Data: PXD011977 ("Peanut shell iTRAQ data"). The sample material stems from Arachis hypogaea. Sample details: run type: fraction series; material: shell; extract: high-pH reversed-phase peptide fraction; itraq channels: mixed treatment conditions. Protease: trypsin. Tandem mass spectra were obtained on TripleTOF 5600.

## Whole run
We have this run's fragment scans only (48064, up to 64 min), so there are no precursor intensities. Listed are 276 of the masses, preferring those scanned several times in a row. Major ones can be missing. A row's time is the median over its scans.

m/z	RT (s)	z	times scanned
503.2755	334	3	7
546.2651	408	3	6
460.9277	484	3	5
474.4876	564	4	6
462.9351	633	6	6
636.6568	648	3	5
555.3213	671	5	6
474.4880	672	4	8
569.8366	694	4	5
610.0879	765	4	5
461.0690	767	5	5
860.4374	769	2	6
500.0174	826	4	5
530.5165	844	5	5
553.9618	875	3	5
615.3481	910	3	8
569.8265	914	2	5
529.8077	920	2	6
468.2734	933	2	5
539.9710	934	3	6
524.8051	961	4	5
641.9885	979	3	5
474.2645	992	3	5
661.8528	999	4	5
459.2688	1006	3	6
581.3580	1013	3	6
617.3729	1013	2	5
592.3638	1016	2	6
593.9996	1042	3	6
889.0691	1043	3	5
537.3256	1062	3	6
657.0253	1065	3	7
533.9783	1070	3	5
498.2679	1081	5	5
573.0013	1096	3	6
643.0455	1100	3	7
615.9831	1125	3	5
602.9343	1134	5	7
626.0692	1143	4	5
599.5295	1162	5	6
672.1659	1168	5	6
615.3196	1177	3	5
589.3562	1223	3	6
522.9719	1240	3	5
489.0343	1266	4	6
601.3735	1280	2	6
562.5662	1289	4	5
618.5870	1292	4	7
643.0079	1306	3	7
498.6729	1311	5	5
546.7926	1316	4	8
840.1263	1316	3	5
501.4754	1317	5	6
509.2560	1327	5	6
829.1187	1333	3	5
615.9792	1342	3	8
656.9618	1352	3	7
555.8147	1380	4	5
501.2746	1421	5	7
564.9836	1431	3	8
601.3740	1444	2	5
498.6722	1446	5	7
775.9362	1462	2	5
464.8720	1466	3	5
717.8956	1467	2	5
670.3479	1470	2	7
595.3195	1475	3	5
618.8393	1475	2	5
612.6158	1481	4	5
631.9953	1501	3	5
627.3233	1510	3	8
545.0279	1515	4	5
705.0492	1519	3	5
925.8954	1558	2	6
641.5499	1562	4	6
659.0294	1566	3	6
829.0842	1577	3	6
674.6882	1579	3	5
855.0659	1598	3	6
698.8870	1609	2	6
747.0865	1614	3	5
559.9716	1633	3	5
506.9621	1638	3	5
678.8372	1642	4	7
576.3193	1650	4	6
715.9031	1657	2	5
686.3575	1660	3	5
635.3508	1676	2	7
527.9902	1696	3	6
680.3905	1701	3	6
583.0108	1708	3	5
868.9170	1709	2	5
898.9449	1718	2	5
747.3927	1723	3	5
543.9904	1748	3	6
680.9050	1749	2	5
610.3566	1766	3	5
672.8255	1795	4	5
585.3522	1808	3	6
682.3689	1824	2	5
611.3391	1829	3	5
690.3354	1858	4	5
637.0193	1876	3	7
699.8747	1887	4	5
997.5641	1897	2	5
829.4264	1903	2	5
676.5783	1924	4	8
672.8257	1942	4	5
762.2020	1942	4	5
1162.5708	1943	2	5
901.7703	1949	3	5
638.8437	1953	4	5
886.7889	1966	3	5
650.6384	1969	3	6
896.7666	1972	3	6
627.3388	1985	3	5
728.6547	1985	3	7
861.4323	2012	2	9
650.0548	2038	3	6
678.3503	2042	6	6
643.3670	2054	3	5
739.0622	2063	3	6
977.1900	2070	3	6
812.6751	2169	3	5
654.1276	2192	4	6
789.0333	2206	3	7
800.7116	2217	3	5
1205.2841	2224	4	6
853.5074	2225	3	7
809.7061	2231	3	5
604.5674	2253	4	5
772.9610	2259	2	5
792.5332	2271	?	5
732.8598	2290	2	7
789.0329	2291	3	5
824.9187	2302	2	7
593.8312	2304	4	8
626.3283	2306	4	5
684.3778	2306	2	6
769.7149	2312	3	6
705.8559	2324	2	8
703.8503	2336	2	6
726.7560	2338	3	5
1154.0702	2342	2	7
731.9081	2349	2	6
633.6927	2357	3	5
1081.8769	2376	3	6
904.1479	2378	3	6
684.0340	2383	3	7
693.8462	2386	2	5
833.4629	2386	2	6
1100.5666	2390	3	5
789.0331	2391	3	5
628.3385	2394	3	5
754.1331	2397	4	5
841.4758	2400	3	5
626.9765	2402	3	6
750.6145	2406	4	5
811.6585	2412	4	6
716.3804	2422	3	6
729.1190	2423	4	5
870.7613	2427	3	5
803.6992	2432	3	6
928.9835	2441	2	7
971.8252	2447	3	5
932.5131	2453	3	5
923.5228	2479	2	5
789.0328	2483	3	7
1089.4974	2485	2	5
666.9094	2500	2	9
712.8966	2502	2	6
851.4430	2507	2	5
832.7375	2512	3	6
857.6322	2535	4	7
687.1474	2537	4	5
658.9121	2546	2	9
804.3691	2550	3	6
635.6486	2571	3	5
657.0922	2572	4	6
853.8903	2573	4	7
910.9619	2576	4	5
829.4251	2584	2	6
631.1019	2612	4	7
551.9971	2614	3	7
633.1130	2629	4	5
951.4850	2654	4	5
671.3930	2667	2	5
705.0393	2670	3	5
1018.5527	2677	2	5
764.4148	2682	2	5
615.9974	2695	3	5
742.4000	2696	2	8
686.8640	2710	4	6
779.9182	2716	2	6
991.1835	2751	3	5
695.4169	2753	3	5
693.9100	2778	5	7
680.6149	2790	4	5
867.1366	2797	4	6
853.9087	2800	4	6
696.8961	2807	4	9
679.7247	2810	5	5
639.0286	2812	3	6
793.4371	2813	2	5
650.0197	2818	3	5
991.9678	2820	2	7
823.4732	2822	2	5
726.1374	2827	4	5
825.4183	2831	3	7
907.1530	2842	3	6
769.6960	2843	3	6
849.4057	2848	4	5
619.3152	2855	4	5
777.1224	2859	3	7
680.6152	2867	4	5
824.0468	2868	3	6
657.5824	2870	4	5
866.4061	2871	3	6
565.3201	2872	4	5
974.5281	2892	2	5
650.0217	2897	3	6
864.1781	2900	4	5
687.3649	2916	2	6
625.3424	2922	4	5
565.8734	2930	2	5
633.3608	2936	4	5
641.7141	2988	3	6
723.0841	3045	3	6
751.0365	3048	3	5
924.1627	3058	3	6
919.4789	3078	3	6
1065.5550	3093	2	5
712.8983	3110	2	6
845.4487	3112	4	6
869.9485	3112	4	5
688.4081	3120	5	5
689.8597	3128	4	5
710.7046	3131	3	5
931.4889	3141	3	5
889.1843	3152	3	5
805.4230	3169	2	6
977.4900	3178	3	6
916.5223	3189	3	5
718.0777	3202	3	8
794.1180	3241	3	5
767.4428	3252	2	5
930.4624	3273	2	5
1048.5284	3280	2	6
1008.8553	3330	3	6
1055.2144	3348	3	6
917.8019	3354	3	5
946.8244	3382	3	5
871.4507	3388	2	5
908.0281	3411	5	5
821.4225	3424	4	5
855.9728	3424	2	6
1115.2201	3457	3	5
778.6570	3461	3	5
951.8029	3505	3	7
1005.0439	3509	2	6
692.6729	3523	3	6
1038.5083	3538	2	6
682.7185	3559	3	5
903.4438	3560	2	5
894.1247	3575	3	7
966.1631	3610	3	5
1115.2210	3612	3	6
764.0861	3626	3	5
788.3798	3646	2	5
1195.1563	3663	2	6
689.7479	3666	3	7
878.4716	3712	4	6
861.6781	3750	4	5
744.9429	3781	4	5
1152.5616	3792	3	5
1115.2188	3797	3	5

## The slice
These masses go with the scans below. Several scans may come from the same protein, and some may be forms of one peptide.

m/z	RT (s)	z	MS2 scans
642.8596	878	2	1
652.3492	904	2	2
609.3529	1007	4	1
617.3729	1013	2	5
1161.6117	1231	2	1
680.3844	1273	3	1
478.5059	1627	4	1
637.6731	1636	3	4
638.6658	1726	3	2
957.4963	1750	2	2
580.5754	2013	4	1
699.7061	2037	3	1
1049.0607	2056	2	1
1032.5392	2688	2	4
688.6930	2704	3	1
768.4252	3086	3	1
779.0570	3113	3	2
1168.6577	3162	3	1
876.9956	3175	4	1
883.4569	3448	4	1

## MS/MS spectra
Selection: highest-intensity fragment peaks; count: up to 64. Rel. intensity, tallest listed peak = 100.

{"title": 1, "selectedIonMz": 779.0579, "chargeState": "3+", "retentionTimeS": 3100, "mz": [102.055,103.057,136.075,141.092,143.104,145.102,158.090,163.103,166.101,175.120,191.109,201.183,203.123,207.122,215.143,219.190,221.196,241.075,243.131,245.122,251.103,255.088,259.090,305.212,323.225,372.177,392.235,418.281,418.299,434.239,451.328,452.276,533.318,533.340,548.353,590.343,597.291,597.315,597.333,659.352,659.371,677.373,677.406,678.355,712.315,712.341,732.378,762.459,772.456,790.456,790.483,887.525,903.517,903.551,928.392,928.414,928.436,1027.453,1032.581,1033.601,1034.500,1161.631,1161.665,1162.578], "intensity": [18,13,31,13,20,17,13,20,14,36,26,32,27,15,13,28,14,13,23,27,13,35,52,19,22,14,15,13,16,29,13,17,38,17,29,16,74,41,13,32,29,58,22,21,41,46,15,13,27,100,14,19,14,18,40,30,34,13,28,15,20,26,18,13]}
Ions assigned:
y1	175.120
y4	434.239
y5	597.291
y6	712.315
y8	928.392
y9	1027.453
b1	418.299
b2	533.318
b3	590.343
b4	677.373
b5	790.456
b6	903.551
b7	1032.581
b8	1161.631
y1-NH3	158.090
y2-NH3	245.122
b4-H2O	659.371
b5-H2O	772.456
a5	762.459
int(LE)	243.131
int(EE)	259.090
int(LEE)	372.177
E immonium	102.055
Y immonium	136.075
intact tag	305.212
Call: (+304.21)-LDGSILEEFVSEN(+0.98)YTASR
Confidence: secure
Also possible: n/a
From: Complex III subunit II (Ahy_B08g094418, A0A444Y8T0)

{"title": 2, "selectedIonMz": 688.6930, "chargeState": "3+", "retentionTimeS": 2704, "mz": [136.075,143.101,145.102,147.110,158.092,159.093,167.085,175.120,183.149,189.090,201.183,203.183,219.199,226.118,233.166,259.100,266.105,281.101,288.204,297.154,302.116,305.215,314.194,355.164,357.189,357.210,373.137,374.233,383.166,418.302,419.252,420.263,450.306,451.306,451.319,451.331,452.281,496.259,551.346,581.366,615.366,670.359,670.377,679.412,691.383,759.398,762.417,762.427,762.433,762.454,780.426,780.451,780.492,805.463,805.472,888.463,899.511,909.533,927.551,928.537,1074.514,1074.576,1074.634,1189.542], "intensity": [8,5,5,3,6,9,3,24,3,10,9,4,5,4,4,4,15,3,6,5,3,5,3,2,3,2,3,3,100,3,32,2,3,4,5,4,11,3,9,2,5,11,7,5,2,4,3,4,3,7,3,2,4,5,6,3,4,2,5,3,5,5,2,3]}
Ions assigned:
y1	175.120
y2	288.204
y6	759.398
y8	1074.514
y9	1189.542
b1	419.252
b3	615.366
b4	762.454
y1-NH3	158.092
int(NEE)	373.137
W immonium	159.093
Call: (+304.21)-NPVFLDWEVNEELR
Confidence: secure
Also possible: n/a
From: a variant or close relative of Complex III subunit II (Ahy_B08g094418, A0A444Y8T0)

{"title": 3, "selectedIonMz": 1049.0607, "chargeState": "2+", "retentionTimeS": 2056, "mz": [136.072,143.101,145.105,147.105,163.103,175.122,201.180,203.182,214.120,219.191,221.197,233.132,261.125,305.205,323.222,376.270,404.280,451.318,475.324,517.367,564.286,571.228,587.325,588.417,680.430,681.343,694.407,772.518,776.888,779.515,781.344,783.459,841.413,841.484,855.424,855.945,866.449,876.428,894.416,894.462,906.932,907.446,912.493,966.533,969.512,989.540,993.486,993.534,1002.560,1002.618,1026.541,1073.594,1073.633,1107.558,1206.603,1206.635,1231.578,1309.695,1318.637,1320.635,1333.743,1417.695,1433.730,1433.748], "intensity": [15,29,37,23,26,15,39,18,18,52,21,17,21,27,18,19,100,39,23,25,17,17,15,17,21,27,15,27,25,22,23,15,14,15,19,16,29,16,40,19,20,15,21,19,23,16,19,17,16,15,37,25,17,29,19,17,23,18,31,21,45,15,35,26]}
Ions assigned:
y1	175.122
y5	587.325
y11	1231.578
y12	1318.637
y13	1417.695
b1	404.280
b2	517.367
b3	680.430
Call: (+304.21)-VLYVSGEESLEQIGNR
Confidence: probable
Also possible: n/a
From: Complex III subunit II (Ahy_B08g094418, A0A444Y8T0)

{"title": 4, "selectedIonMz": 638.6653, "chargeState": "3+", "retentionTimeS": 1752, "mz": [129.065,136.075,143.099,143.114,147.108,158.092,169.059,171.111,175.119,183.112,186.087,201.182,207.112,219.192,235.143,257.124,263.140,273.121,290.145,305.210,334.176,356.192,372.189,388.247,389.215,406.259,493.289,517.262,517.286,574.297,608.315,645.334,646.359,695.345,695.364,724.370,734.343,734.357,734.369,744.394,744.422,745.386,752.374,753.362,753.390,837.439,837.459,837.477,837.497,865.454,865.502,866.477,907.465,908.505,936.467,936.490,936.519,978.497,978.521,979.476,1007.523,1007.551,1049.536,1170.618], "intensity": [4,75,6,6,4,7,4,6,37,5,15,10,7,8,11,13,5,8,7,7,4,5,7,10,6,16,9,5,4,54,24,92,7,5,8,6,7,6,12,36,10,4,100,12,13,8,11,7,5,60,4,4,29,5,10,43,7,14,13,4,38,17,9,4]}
Ions assigned:
y1	175.119
y2	290.145
y3	389.215
y5	574.297
y6	645.334
y7	744.394
y8	907.465
y9	978.497
y10	1049.536
b1	406.259
b2	493.289
b3	608.315
b4	695.345
b5	752.374
b6	865.454
b7	936.490
b8	1007.523
y1-NH3	158.092
y2-NH3	273.121
y3-NH3	372.189
b5-H2O	734.357
a6	837.459
int(AG)	129.065
int(GL)	171.111
int(GQ)	186.087
int(YV-CO)	235.143
int(AGQ)	257.124
int(YV)	263.140
int(AYV)	334.176
int(VAGQ)	356.192
Y immonium	136.075
intact tag	305.210
Call: (+304.21)-TSDSGLAAYVAGQVDR
Confidence: secure
Also possible: n/a
From: (S)-2-hydroxy-acid oxidase (Ahy_B03g061888, A0A444ZSC4)

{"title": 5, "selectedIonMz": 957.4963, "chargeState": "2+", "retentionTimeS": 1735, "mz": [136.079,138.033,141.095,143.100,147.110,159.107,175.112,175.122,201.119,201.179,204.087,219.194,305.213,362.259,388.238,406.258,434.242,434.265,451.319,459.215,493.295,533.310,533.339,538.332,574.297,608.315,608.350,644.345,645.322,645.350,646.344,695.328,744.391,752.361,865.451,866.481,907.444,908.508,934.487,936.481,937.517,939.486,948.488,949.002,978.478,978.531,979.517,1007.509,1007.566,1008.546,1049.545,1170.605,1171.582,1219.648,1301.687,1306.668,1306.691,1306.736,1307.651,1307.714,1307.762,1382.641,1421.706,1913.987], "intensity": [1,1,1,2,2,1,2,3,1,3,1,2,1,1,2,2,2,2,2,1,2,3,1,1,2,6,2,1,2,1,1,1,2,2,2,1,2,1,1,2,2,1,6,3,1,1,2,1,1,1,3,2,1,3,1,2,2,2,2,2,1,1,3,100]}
Same neutral mass as scan 4, in a different charge state and at about the same time. Shared peaks include scan 4's b5, b6, b7, y1, y5, y6, y7 and y10.
Ions assigned:
y1	175.122
y5	574.297
y6	645.322
y7	744.391
y10	1049.545
y12	1219.648
y13	1306.668
y14	1421.706
b1	406.258
b2	493.295
b3	608.315
b5	752.361
b6	865.451
b7	936.481
b9	1170.605
parent-H2O^2+	948.488
parent-NH3^2+	949.002
parent	1913.987
intact tag	305.213
Call: (+304.21)-TSDSGLAAYVAGQVDR
Confidence: secure
Also possible: n/a
From: (S)-2-hydroxy-acid oxidase (Ahy_B03g061888, A0A444ZSC4)

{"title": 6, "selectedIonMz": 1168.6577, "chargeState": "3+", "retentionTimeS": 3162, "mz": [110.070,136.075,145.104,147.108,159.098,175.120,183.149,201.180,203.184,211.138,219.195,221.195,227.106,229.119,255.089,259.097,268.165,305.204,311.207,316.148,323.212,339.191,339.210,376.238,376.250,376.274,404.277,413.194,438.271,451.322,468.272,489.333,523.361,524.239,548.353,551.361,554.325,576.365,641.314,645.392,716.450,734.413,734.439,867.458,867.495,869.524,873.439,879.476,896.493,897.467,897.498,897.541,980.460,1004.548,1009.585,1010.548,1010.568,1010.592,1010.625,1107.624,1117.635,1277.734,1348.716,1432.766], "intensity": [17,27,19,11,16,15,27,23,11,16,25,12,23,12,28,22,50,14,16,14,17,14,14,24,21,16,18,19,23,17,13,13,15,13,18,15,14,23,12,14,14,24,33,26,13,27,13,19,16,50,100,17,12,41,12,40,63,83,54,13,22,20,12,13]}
Ions assigned:
y1	451.322
y5	867.495
y6	1004.548
y7	1117.635
y10	1432.766
y13^2+	879.476
b1	376.250
b2	489.333
b3	576.365
b5	734.439
b6	897.498
b7	1010.592
b8	1107.624
b10	1277.734
b4-H2O	645.392
int(PIG)	268.165
int(PIGAV)	438.271
int(PIGAVL)	551.361
int(PEVSEV)	641.314
H immonium	110.070
Y immonium	136.075
Call: (+304.21)-ALSSAYLPIGAVLVSPEVSEVIHSQSNK(+304.21)
Confidence: secure
Also possible: n/a
From: Uncharacterized protein (Ahy_B03g067675, A0A445A7Q0)

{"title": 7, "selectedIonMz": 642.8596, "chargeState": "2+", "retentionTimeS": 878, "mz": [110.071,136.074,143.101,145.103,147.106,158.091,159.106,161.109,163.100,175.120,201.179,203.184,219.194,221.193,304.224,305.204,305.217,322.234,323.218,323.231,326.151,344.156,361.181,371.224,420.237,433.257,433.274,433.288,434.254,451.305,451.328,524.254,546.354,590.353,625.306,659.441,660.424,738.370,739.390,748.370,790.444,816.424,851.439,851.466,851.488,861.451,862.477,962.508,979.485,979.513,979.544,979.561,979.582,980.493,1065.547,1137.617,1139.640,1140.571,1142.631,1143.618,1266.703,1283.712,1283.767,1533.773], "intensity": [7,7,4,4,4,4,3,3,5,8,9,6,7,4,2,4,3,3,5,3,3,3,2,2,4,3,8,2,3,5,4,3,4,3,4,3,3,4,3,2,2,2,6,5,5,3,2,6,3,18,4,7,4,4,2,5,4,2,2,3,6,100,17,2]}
Ions assigned:
y1	175.120
y3	361.181
y4	524.254
y5	625.306
y6	738.370
y7	851.466
b1	433.274
b2	546.354
b3	659.441
y1-NH3	158.091
y3-NH3	344.156
Y immonium	136.074
Call: (+304.21)-QILTYGER selected as M+1
Confidence: probable
Also possible: n/a
From: Complex III subunit II (Ahy_B08g094418, A0A444Y8T0)

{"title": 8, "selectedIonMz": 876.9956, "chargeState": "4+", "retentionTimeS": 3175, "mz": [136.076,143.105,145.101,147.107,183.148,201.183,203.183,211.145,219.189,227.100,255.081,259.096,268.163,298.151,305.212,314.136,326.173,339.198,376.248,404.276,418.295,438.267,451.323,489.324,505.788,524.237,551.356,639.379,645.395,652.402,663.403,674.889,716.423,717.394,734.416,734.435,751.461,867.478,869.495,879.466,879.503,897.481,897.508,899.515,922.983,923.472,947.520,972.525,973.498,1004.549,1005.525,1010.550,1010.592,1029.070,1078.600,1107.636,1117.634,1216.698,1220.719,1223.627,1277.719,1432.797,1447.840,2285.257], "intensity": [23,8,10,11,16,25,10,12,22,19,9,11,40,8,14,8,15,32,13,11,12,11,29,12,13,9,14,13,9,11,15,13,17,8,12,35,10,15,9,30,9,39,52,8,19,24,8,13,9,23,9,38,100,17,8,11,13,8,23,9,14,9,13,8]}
Ions assigned:
y1	451.323
y3	652.402
y5	867.478
y6	1004.549
y7	1117.634
y8	1216.698
y10	1432.797
y13^2+	879.466
y14^2+	922.983
y15^2+	972.525
y16^2+	1029.070
y17^2+	1078.600
b1	376.248
b4	663.403
b5	734.435
b6	897.508
b7	1010.592
b8	1107.636
b9	1220.719
b10	1277.719
b12	1447.840
b4-H2O	645.395
b5-H2O	716.423
b6-H2O	879.503
int(LP-CO)	183.148
int(LP)	211.145
int(SPE)	314.136
int(PEV)	326.173
int(PIGAVL)	551.356
Y immonium	136.076
intact tag	305.212
Call: (+304.21)-ALSSAYLPIGAVLVSPEVSEVIHSQSNK(+304.21) selected as M+1
Confidence: secure
Also possible: n/a
From: Uncharacterized protein (Ahy_B03g067675, A0A445A7Q0)

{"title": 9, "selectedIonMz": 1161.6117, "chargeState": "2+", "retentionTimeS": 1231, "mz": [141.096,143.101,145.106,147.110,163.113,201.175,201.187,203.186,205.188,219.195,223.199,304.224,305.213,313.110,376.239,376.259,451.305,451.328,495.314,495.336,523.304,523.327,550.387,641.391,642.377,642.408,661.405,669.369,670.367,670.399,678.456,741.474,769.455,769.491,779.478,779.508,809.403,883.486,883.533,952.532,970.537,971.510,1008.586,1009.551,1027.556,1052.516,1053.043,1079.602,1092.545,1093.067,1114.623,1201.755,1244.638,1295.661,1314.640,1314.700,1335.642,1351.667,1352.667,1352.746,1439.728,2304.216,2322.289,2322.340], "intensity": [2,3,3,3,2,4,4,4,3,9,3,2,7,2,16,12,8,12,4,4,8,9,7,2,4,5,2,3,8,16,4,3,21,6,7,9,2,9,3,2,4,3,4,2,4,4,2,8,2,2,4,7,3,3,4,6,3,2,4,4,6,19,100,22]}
Ions assigned:
y2	550.387
y3	678.456
y4	779.478
y7	1079.602
y9	1295.661
y11	1439.728
b2	523.327
b3	670.399
b4	769.455
b5	883.486
b6	970.537
b7	1027.556
b10	1314.640
b6-H2O	952.532
b7-H2O	1009.551
a2	495.314
intact tag	305.213
Call: (+304.21)-AFFVNSGSEANDTQVK(+304.21)
Confidence: secure
Also possible: n/a
From: Uncharacterized protein (Ahy_B03g067675, A0A445A7Q0)

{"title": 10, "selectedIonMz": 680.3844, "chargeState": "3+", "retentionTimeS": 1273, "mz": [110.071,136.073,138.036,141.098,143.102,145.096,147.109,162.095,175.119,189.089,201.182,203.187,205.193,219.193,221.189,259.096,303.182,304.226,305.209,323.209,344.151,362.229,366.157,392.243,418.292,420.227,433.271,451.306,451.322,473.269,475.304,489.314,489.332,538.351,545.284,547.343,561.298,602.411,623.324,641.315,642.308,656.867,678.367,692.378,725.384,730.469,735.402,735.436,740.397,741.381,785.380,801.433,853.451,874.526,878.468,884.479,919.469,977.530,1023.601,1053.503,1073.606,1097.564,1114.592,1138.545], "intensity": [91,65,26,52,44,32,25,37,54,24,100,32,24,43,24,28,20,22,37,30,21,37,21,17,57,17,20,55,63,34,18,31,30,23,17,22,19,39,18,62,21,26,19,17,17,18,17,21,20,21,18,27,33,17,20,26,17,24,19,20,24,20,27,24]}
Ions assigned:
y1	175.119
y3	303.182
y6	641.315
y8	853.451
b1	418.292
b2	489.332
b3	602.411
b4	730.469
b6	874.526
b9	1073.606
int(QSGA)	344.151
H immonium	110.071
intact tag	305.209
Call: (+304.21)-IAIQSGAAGIIVSNHGAR
Confidence: probable
Also possible: n/a
From: (S)-2-hydroxy-acid oxidase (Ahy_B03g061888, A0A444ZSC4)

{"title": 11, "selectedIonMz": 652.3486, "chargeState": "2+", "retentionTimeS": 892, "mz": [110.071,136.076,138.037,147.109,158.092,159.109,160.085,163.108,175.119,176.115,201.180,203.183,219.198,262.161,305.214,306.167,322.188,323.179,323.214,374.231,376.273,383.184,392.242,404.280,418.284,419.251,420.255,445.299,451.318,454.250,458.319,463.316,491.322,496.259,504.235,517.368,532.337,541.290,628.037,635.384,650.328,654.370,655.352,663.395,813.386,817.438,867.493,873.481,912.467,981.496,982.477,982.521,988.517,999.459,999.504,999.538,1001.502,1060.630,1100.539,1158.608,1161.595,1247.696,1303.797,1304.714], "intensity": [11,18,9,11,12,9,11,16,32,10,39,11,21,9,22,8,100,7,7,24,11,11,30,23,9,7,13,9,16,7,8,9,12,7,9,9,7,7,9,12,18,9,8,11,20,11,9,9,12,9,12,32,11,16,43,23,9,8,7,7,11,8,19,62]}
Ions assigned:
y1	175.119
y2	322.188
y6	650.328
y7	813.386
y8	912.467
b1	392.242
b2	491.322
b3	654.370
b6	867.493
b7	982.521
y1-NH3	158.092
a2	463.316
Y immonium	136.076
intact tag	305.214
Call: (+304.21)-SVYVGGDFR
Confidence: favoured
Also possible: n/a
From: Complex III subunit II (Ahy_B08g094418, A0A444Y8T0), if the peptide is right

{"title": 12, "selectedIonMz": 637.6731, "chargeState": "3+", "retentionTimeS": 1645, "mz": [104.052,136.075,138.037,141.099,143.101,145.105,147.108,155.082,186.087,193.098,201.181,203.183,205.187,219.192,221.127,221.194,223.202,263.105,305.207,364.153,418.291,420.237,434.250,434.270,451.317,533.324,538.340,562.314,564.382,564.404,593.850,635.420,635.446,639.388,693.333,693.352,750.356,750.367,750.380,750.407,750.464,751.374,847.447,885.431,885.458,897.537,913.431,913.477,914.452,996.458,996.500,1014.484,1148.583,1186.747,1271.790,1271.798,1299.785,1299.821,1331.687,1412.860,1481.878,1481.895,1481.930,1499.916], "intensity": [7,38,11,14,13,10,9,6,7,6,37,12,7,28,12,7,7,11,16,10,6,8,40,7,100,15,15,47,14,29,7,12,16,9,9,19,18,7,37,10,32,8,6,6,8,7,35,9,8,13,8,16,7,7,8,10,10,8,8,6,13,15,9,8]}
Ions assigned:
y1	451.317
y2	564.404
y3	635.446
y4	750.464
y5	897.537
b1	434.250
b2	562.314
b3	693.352
b4	750.380
b5	913.431
b6	1014.484
y9-H2O	1331.687
b6-H2O	996.458
int(FD)	263.105
int(TFD)	364.153
M immonium	104.052
Y immonium	136.075
Call: (+304.21)-EQMGYTFDALK(+304.21)
Confidence: secure
Also possible: n/a
From: Complex III subunit II (Ahy_B08g094418, A0A444Y8T0)

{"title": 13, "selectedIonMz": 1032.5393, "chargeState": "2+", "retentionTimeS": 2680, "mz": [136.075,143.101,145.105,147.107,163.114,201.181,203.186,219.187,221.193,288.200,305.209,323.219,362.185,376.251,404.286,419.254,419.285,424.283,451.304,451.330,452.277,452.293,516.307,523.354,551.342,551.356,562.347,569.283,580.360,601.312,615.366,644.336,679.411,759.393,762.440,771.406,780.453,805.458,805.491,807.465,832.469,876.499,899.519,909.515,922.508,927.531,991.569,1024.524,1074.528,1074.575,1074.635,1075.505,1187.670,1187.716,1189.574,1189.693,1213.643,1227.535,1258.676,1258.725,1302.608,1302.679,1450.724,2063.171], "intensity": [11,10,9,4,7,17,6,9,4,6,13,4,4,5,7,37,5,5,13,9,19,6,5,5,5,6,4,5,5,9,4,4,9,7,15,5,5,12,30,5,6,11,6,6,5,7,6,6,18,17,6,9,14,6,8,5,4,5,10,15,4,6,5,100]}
The same neutral mass as scan 2, in a different charge state and at about the same time. The peaks in common include that scan's b1, b3, b4, y2, y6 and y8.
Ions assigned:
y2	288.200
y6	759.393
y8	1074.528
y10	1302.608
b1	419.254
b2	516.307
b3	615.366
b4	762.440
intact tag	305.209
Call: (+304.21)-NPVFLDWEVNEELR
Confidence: secure
Also possible: n/a
From: a variant or close relative of Complex III subunit II (Ahy_B08g094418, A0A444Y8T0)

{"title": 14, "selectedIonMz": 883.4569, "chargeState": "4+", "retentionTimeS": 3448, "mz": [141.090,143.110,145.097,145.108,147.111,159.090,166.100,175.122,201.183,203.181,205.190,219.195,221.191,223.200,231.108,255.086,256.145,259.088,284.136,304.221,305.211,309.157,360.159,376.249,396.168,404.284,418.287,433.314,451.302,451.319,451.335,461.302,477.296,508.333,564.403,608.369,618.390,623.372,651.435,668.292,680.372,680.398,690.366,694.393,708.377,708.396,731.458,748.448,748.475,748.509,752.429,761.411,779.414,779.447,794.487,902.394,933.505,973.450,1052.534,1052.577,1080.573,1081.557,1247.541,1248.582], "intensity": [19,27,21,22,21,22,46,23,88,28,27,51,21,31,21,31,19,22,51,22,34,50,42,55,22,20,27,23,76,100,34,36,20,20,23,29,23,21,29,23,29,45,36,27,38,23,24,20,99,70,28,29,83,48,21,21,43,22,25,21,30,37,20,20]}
Ions assigned:
y1	451.319
y2	564.403
y3	651.435
y4	748.475
b1	376.249
b2	477.296
b5	708.377
b6	779.414
b8	933.505
b9	1080.573
y4-NH3	731.458
b5-H2O	690.366
b6-H2O	761.411
int(PPN)	309.157
intact tag	305.211
Call: (+304.21)-ATSGSAPGFPPNPFDFSAMSGLLNDPSIK(+304.21)
Confidence: probable
Also possible: n/a
From: Ankyrin repeat domain-containing protein 2B (DS421_19g635340, A0A6B9V2M1)

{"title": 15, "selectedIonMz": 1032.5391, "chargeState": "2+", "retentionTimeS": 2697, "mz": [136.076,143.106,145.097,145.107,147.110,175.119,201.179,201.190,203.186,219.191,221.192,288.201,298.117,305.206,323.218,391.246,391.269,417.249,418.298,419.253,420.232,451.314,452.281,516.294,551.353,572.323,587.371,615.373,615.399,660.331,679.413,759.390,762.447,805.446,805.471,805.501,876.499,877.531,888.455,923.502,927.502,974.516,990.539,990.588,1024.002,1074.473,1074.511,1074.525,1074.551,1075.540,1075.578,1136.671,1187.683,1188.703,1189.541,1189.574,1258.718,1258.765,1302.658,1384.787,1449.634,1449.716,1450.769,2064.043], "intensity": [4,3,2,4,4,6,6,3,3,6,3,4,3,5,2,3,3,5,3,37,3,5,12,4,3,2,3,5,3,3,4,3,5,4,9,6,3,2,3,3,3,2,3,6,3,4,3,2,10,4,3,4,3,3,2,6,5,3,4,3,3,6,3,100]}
Same precursor as scan 13 and at about the same time. Recurring here: that scan's b1, b3, b4, y2, y6 and y8.
Ions assigned:
y1	175.119
y2	288.201
y3	417.249
y5	660.331
y6	759.390
y7	888.455
y8	1074.525
y9	1189.541
y10	1302.658
y11	1449.716
b1	419.253
b3	615.373
b4	762.447
b6	990.539
a3	587.371
Call: (+304.21)-NPVFLDWEVNEELR
Confidence: secure
Also possible: n/a
From: a variant or close relative of Complex III subunit II (Ahy_B08g094418, A0A444Y8T0)

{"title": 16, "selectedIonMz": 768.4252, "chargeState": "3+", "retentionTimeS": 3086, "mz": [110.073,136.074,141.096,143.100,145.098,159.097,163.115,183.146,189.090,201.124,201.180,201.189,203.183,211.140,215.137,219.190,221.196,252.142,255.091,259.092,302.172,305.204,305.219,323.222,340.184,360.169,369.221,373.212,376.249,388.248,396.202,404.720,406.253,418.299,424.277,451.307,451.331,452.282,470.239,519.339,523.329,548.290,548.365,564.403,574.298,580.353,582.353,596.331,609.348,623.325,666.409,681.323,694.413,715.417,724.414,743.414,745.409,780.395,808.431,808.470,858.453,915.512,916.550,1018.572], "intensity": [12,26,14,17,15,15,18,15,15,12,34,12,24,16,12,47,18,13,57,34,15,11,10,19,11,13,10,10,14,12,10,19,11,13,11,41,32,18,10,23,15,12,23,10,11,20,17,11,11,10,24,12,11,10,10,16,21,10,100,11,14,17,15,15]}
Ions assigned:
y1	451.307
y2	582.353
y3	745.409
y3^2+	373.212
y5	915.512
b1	452.282
b5	808.431
b7	1018.572
a1	424.277
Y immonium	136.074
Call: (+304.21)-FAGNNPLEQLGLYMK(+304.21)
Confidence: probable
Also possible: n/a
From: Transcription factor GTE8 (Ahy_B06g084849, A0A444YSY0)

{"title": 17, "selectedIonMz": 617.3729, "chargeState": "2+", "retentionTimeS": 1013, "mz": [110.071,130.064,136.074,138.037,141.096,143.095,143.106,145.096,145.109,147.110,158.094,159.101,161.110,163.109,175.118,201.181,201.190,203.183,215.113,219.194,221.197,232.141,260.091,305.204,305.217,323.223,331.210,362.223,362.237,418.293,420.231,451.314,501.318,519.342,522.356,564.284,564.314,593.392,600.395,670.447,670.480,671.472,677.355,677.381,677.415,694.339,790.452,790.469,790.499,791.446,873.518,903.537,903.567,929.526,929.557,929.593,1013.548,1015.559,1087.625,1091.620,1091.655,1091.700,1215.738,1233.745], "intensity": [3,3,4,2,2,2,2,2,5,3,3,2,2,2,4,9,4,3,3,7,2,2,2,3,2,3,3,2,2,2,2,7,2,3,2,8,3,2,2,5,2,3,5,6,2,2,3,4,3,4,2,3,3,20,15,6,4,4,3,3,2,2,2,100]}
Ions assigned:
y1	175.118
y2	232.141
y3	331.210
b1	362.237
b3	564.284
b4	677.381
b5	790.469
b6	903.537
y1-NH3	158.094
y2-NH3	215.113
parent	1233.745
Call: (+304.21)-GSDIIIVGR
Confidence: probable
Also possible: n/a
From: Uridine 5'-monophosphate synthase (Ahy_B04g071909, A0A444ZLZ9)

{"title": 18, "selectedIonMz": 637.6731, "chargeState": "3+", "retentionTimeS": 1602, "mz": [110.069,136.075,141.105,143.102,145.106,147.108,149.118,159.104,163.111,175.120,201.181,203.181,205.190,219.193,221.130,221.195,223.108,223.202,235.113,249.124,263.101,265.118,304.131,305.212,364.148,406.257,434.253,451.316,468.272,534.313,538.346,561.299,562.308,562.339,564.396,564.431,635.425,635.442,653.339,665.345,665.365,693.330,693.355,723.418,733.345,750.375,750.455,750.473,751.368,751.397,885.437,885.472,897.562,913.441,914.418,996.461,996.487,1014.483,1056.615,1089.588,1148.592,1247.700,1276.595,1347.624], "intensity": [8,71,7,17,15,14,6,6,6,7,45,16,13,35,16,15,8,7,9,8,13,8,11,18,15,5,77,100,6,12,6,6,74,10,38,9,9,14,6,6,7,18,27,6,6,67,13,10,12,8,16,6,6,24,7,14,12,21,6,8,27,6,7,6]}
Same precursor as scan 12. The peaks in common include that scan's b3, b4, b5, b6, y1, y2, y3 and y4.
Ions assigned:
y1	451.316
y2	564.396
y3	635.442
y4	750.473
b1	434.253
b2	562.308
b3	693.355
b4	750.375
b5	913.441
b6	1014.483
b8	1276.595
b9	1347.624
b4-NH3	733.345
b6-H2O	996.487
a1	406.257
a2	534.313
a3	665.365
int(TF-CO)	221.130
int(TF)	249.124
int(FD)	263.101
int(YT)	265.118
int(TFD)	364.148
Y immonium	136.075
intact tag	305.212
Call: (+304.21)-EQMGYTFDALK(+304.21)
Confidence: secure
Also possible: n/a
From: Complex III subunit II (Ahy_B08g094418, A0A444Y8T0)

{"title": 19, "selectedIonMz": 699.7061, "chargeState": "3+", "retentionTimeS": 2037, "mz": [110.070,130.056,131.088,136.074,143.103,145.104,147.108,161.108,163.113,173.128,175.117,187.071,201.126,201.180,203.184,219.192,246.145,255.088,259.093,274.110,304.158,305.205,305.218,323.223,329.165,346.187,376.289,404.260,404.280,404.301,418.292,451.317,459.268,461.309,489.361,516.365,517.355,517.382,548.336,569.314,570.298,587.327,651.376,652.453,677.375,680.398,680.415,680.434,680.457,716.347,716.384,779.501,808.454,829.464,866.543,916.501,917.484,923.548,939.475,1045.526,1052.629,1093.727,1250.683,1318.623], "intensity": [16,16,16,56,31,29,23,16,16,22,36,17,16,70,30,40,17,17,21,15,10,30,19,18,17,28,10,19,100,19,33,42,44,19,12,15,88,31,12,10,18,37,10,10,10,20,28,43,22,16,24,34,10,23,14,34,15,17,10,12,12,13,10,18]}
Same neutral mass as scan 3, in a different charge state and at about the same time. The peaks in common include scan 3's b1, b2, b3, y1, y5 and y12.
Ions assigned:
y1	175.117
y3	346.187
y4	459.268
y5	587.327
y7	829.464
y8	916.501
y9	1045.526
y12	1318.623
b1	404.280
b2	517.355
b3	680.434
b4	779.501
b5	866.543
b6	923.548
y5-NH3	570.298
a1	376.289
a2	489.361
int(GE)	187.071
int(EE)	259.093
Y immonium	136.074
Call: (+304.21)-VLYVSGEESLEQIGNR
Confidence: secure
Also possible: n/a
From: Complex III subunit II (Ahy_B08g094418, A0A444Y8T0)

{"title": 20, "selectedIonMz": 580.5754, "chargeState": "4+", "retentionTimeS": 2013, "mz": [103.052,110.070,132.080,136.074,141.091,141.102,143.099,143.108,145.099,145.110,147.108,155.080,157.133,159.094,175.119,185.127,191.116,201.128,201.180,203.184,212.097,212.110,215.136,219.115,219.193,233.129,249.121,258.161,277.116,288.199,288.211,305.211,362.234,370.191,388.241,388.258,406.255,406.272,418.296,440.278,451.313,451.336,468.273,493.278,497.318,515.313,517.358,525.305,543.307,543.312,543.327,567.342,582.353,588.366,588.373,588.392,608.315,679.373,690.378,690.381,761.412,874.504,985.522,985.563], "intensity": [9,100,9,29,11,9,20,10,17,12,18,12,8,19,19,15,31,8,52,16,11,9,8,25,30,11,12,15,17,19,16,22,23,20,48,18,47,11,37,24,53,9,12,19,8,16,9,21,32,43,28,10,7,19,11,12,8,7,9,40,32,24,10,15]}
Ions assigned:
y1	451.313
y2	588.373
y6	985.563
y6^2+	493.278
b1	406.255
b2	543.312
b3	690.381
b4	761.412
b5	874.504
y9-NH3^2+	679.373
b2-H2O	525.305
a2	515.313
H immonium	110.070
W immonium	159.094
intact tag	305.211
Call: (+304.21)-THFALAFELPGGWHK(+304.21)
Confidence: secure
Also possible: n/a
From: a variant or close relative of Complex III subunit II (Ahy_B08g094418, A0A444Y8T0)

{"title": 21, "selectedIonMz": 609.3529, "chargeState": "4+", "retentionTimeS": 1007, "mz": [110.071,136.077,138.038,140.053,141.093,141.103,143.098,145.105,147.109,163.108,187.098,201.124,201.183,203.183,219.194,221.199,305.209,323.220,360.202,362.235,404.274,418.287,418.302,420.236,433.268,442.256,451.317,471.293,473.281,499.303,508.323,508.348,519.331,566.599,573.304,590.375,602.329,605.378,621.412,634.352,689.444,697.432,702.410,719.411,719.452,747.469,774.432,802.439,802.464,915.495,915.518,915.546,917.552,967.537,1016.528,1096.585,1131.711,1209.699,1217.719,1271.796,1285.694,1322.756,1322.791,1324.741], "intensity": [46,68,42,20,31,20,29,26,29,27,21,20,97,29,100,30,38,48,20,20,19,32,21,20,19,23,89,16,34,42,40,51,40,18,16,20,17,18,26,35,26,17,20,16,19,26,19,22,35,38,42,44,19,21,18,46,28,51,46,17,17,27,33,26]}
Ions assigned: nothing assigned
Call: no confident match

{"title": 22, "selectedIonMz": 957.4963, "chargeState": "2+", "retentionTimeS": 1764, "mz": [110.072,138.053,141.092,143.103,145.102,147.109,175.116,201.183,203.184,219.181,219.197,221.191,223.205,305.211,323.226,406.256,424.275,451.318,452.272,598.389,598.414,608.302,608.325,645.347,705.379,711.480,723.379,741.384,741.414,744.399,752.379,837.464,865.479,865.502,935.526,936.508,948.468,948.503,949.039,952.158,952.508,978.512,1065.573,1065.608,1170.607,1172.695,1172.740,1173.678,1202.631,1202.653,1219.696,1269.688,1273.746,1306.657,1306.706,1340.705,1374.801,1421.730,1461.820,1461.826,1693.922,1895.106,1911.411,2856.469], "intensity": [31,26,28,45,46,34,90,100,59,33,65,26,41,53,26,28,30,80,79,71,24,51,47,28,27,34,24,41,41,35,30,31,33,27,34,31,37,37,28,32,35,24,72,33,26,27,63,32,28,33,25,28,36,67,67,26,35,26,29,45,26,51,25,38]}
The same precursor as scan 5 and at about the same time. Recurring here: scan 5's b1, b3, b9, y1, y7, y13 and y14.
Ions assigned:
y1	175.116
y6	645.347
y7	744.399
y9	978.512
y13	1306.657
y14	1421.730
b1	406.256
b3	608.325
b5	752.379
b6	865.479
b7	936.508
b9	1170.607
b10	1269.688
b11	1340.705
y12-NH3	1202.631
a6	837.464
parent-H2O^2+	948.503
Call: (+304.21)-TSDSGLAAYVAGQVDR
Confidence: secure
Also possible: n/a
From: (S)-2-hydroxy-acid oxidase (Ahy_B03g061888, A0A444ZSC4)

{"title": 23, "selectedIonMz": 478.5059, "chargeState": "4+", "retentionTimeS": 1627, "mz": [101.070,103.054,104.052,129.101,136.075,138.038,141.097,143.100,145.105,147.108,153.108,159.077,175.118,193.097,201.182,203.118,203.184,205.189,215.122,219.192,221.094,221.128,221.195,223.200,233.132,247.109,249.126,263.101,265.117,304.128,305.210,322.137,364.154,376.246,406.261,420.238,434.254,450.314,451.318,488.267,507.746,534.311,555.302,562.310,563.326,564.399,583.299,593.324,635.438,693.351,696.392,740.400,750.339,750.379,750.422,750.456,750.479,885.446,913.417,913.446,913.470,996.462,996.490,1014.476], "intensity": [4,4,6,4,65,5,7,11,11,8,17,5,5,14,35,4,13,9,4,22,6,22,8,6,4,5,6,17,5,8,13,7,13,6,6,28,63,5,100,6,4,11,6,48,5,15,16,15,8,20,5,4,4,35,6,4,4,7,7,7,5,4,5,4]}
The same neutral mass as scan 12, in a different charge state and at about the same time. Shared peaks include scan 12's b3, b4, b5, b6, y1, y2, y3 and y4.
Ions assigned:
y1	451.318
y2	564.399
y3	635.438
y4	750.456
b1	434.254
b2	562.310
b3	693.351
b4	750.379
b5	913.446
b6	1014.476
b6-H2O	996.462
a1	406.261
a2	534.311
a5	885.446
int(FD)	263.101
int(YT)	265.117
int(GYT-H2O)	304.128
int(GYT)	322.137
Q immonium	101.070
M immonium	104.052
Y immonium	136.075
intact tag	305.210
Call: (+304.21)-EQMGYTFDALK(+304.21)
Confidence: secure
Also possible: n/a
From: Complex III subunit II (Ahy_B08g094418, A0A444Y8T0)

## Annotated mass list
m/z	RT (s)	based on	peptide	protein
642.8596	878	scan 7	(+304.21)-QILTYGER selected as M+1	Complex III subunit II (A0A444Y8T0)
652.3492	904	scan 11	(+304.21)-SVYVGGDFR (uncertain)	Complex III subunit II (A0A444Y8T0), if the peptide is right
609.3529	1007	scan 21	not assigned	-
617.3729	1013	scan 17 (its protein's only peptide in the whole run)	(+304.21)-GSDIIIVGR	Uridine 5'-monophosphate synthase (A0A444ZLZ9) (rests on one peptide)
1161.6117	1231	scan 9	(+304.21)-AFFVNSGSEANDTQVK(+304.21)	Uncharacterized protein (A0A445A7Q0)
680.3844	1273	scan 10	(+304.21)-IAIQSGAAGIIVSNHGAR	(S)-2-hydroxy-acid oxidase (A0A444ZSC4)
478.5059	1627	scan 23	(+304.21)-EQMGYTFDALK(+304.21)	Complex III subunit II (A0A444Y8T0)
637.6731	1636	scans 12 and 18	(+304.21)-EQMGYTFDALK(+304.21)	Complex III subunit II (A0A444Y8T0)
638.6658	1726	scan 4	(+304.21)-TSDSGLAAYVAGQVDR	(S)-2-hydroxy-acid oxidase (A0A444ZSC4)
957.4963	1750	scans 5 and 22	(+304.21)-TSDSGLAAYVAGQVDR	(S)-2-hydroxy-acid oxidase (A0A444ZSC4)
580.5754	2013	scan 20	(+304.21)-THFALAFELPGGWHK(+304.21)	a variant or close relative of Complex III subunit II (A0A444Y8T0)
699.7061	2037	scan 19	(+304.21)-VLYVSGEESLEQIGNR	Complex III subunit II (A0A444Y8T0)
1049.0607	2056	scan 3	(+304.21)-VLYVSGEESLEQIGNR	Complex III subunit II (A0A444Y8T0)
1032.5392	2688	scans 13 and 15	(+304.21)-NPVFLDWEVNEELR	a variant or close relative of Complex III subunit II (A0A444Y8T0)
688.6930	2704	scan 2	(+304.21)-NPVFLDWEVNEELR	a variant or close relative of Complex III subunit II (A0A444Y8T0)
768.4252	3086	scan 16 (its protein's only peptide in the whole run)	(+304.21)-FAGNNPLEQLGLYMK(+304.21)	Transcription factor GTE8 (A0A444YSY0) (rests on one peptide)
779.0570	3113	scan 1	(+304.21)-LDGSILEEFVSEN(+0.98)YTASR	Complex III subunit II (A0A444Y8T0)
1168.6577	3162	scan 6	(+304.21)-ALSSAYLPIGAVLVSPEVSEVIHSQSNK(+304.21)	Uncharacterized protein (A0A445A7Q0)
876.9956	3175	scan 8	(+304.21)-ALSSAYLPIGAVLVSPEVSEVIHSQSNK(+304.21) selected as M+1	Uncharacterized protein (A0A445A7Q0)
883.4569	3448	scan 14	(+304.21)-ATSGSAPGFPPNPFDFSAMSGLLNDPSIK(+304.21)	Ankyrin repeat domain-containing protein 2B (A0A6B9V2M1)

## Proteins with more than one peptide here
- Scans 1, 2, 3, 7, 12, 13, 15, 18, 19, 20 and 23: 6 peptides of Complex III subunit II (Ahy_B08g094418, A0A444Y8T0) or of its close relatives. Scan 11 may belong here too.
- Scans 4, 5, 10 and 22: 2 peptides of (S)-2-hydroxy-acid oxidase (Ahy_B03g061888, A0A444ZSC4). These scans cover residues 284-299 and 330-347 of its 457 residues.
- Scans 6, 8 and 9: 2 peptides of Uncharacterized protein (Ahy_B03g067675, A0A445A7Q0). These scans cover residues 219-234 and 411-438 of its 615 residues.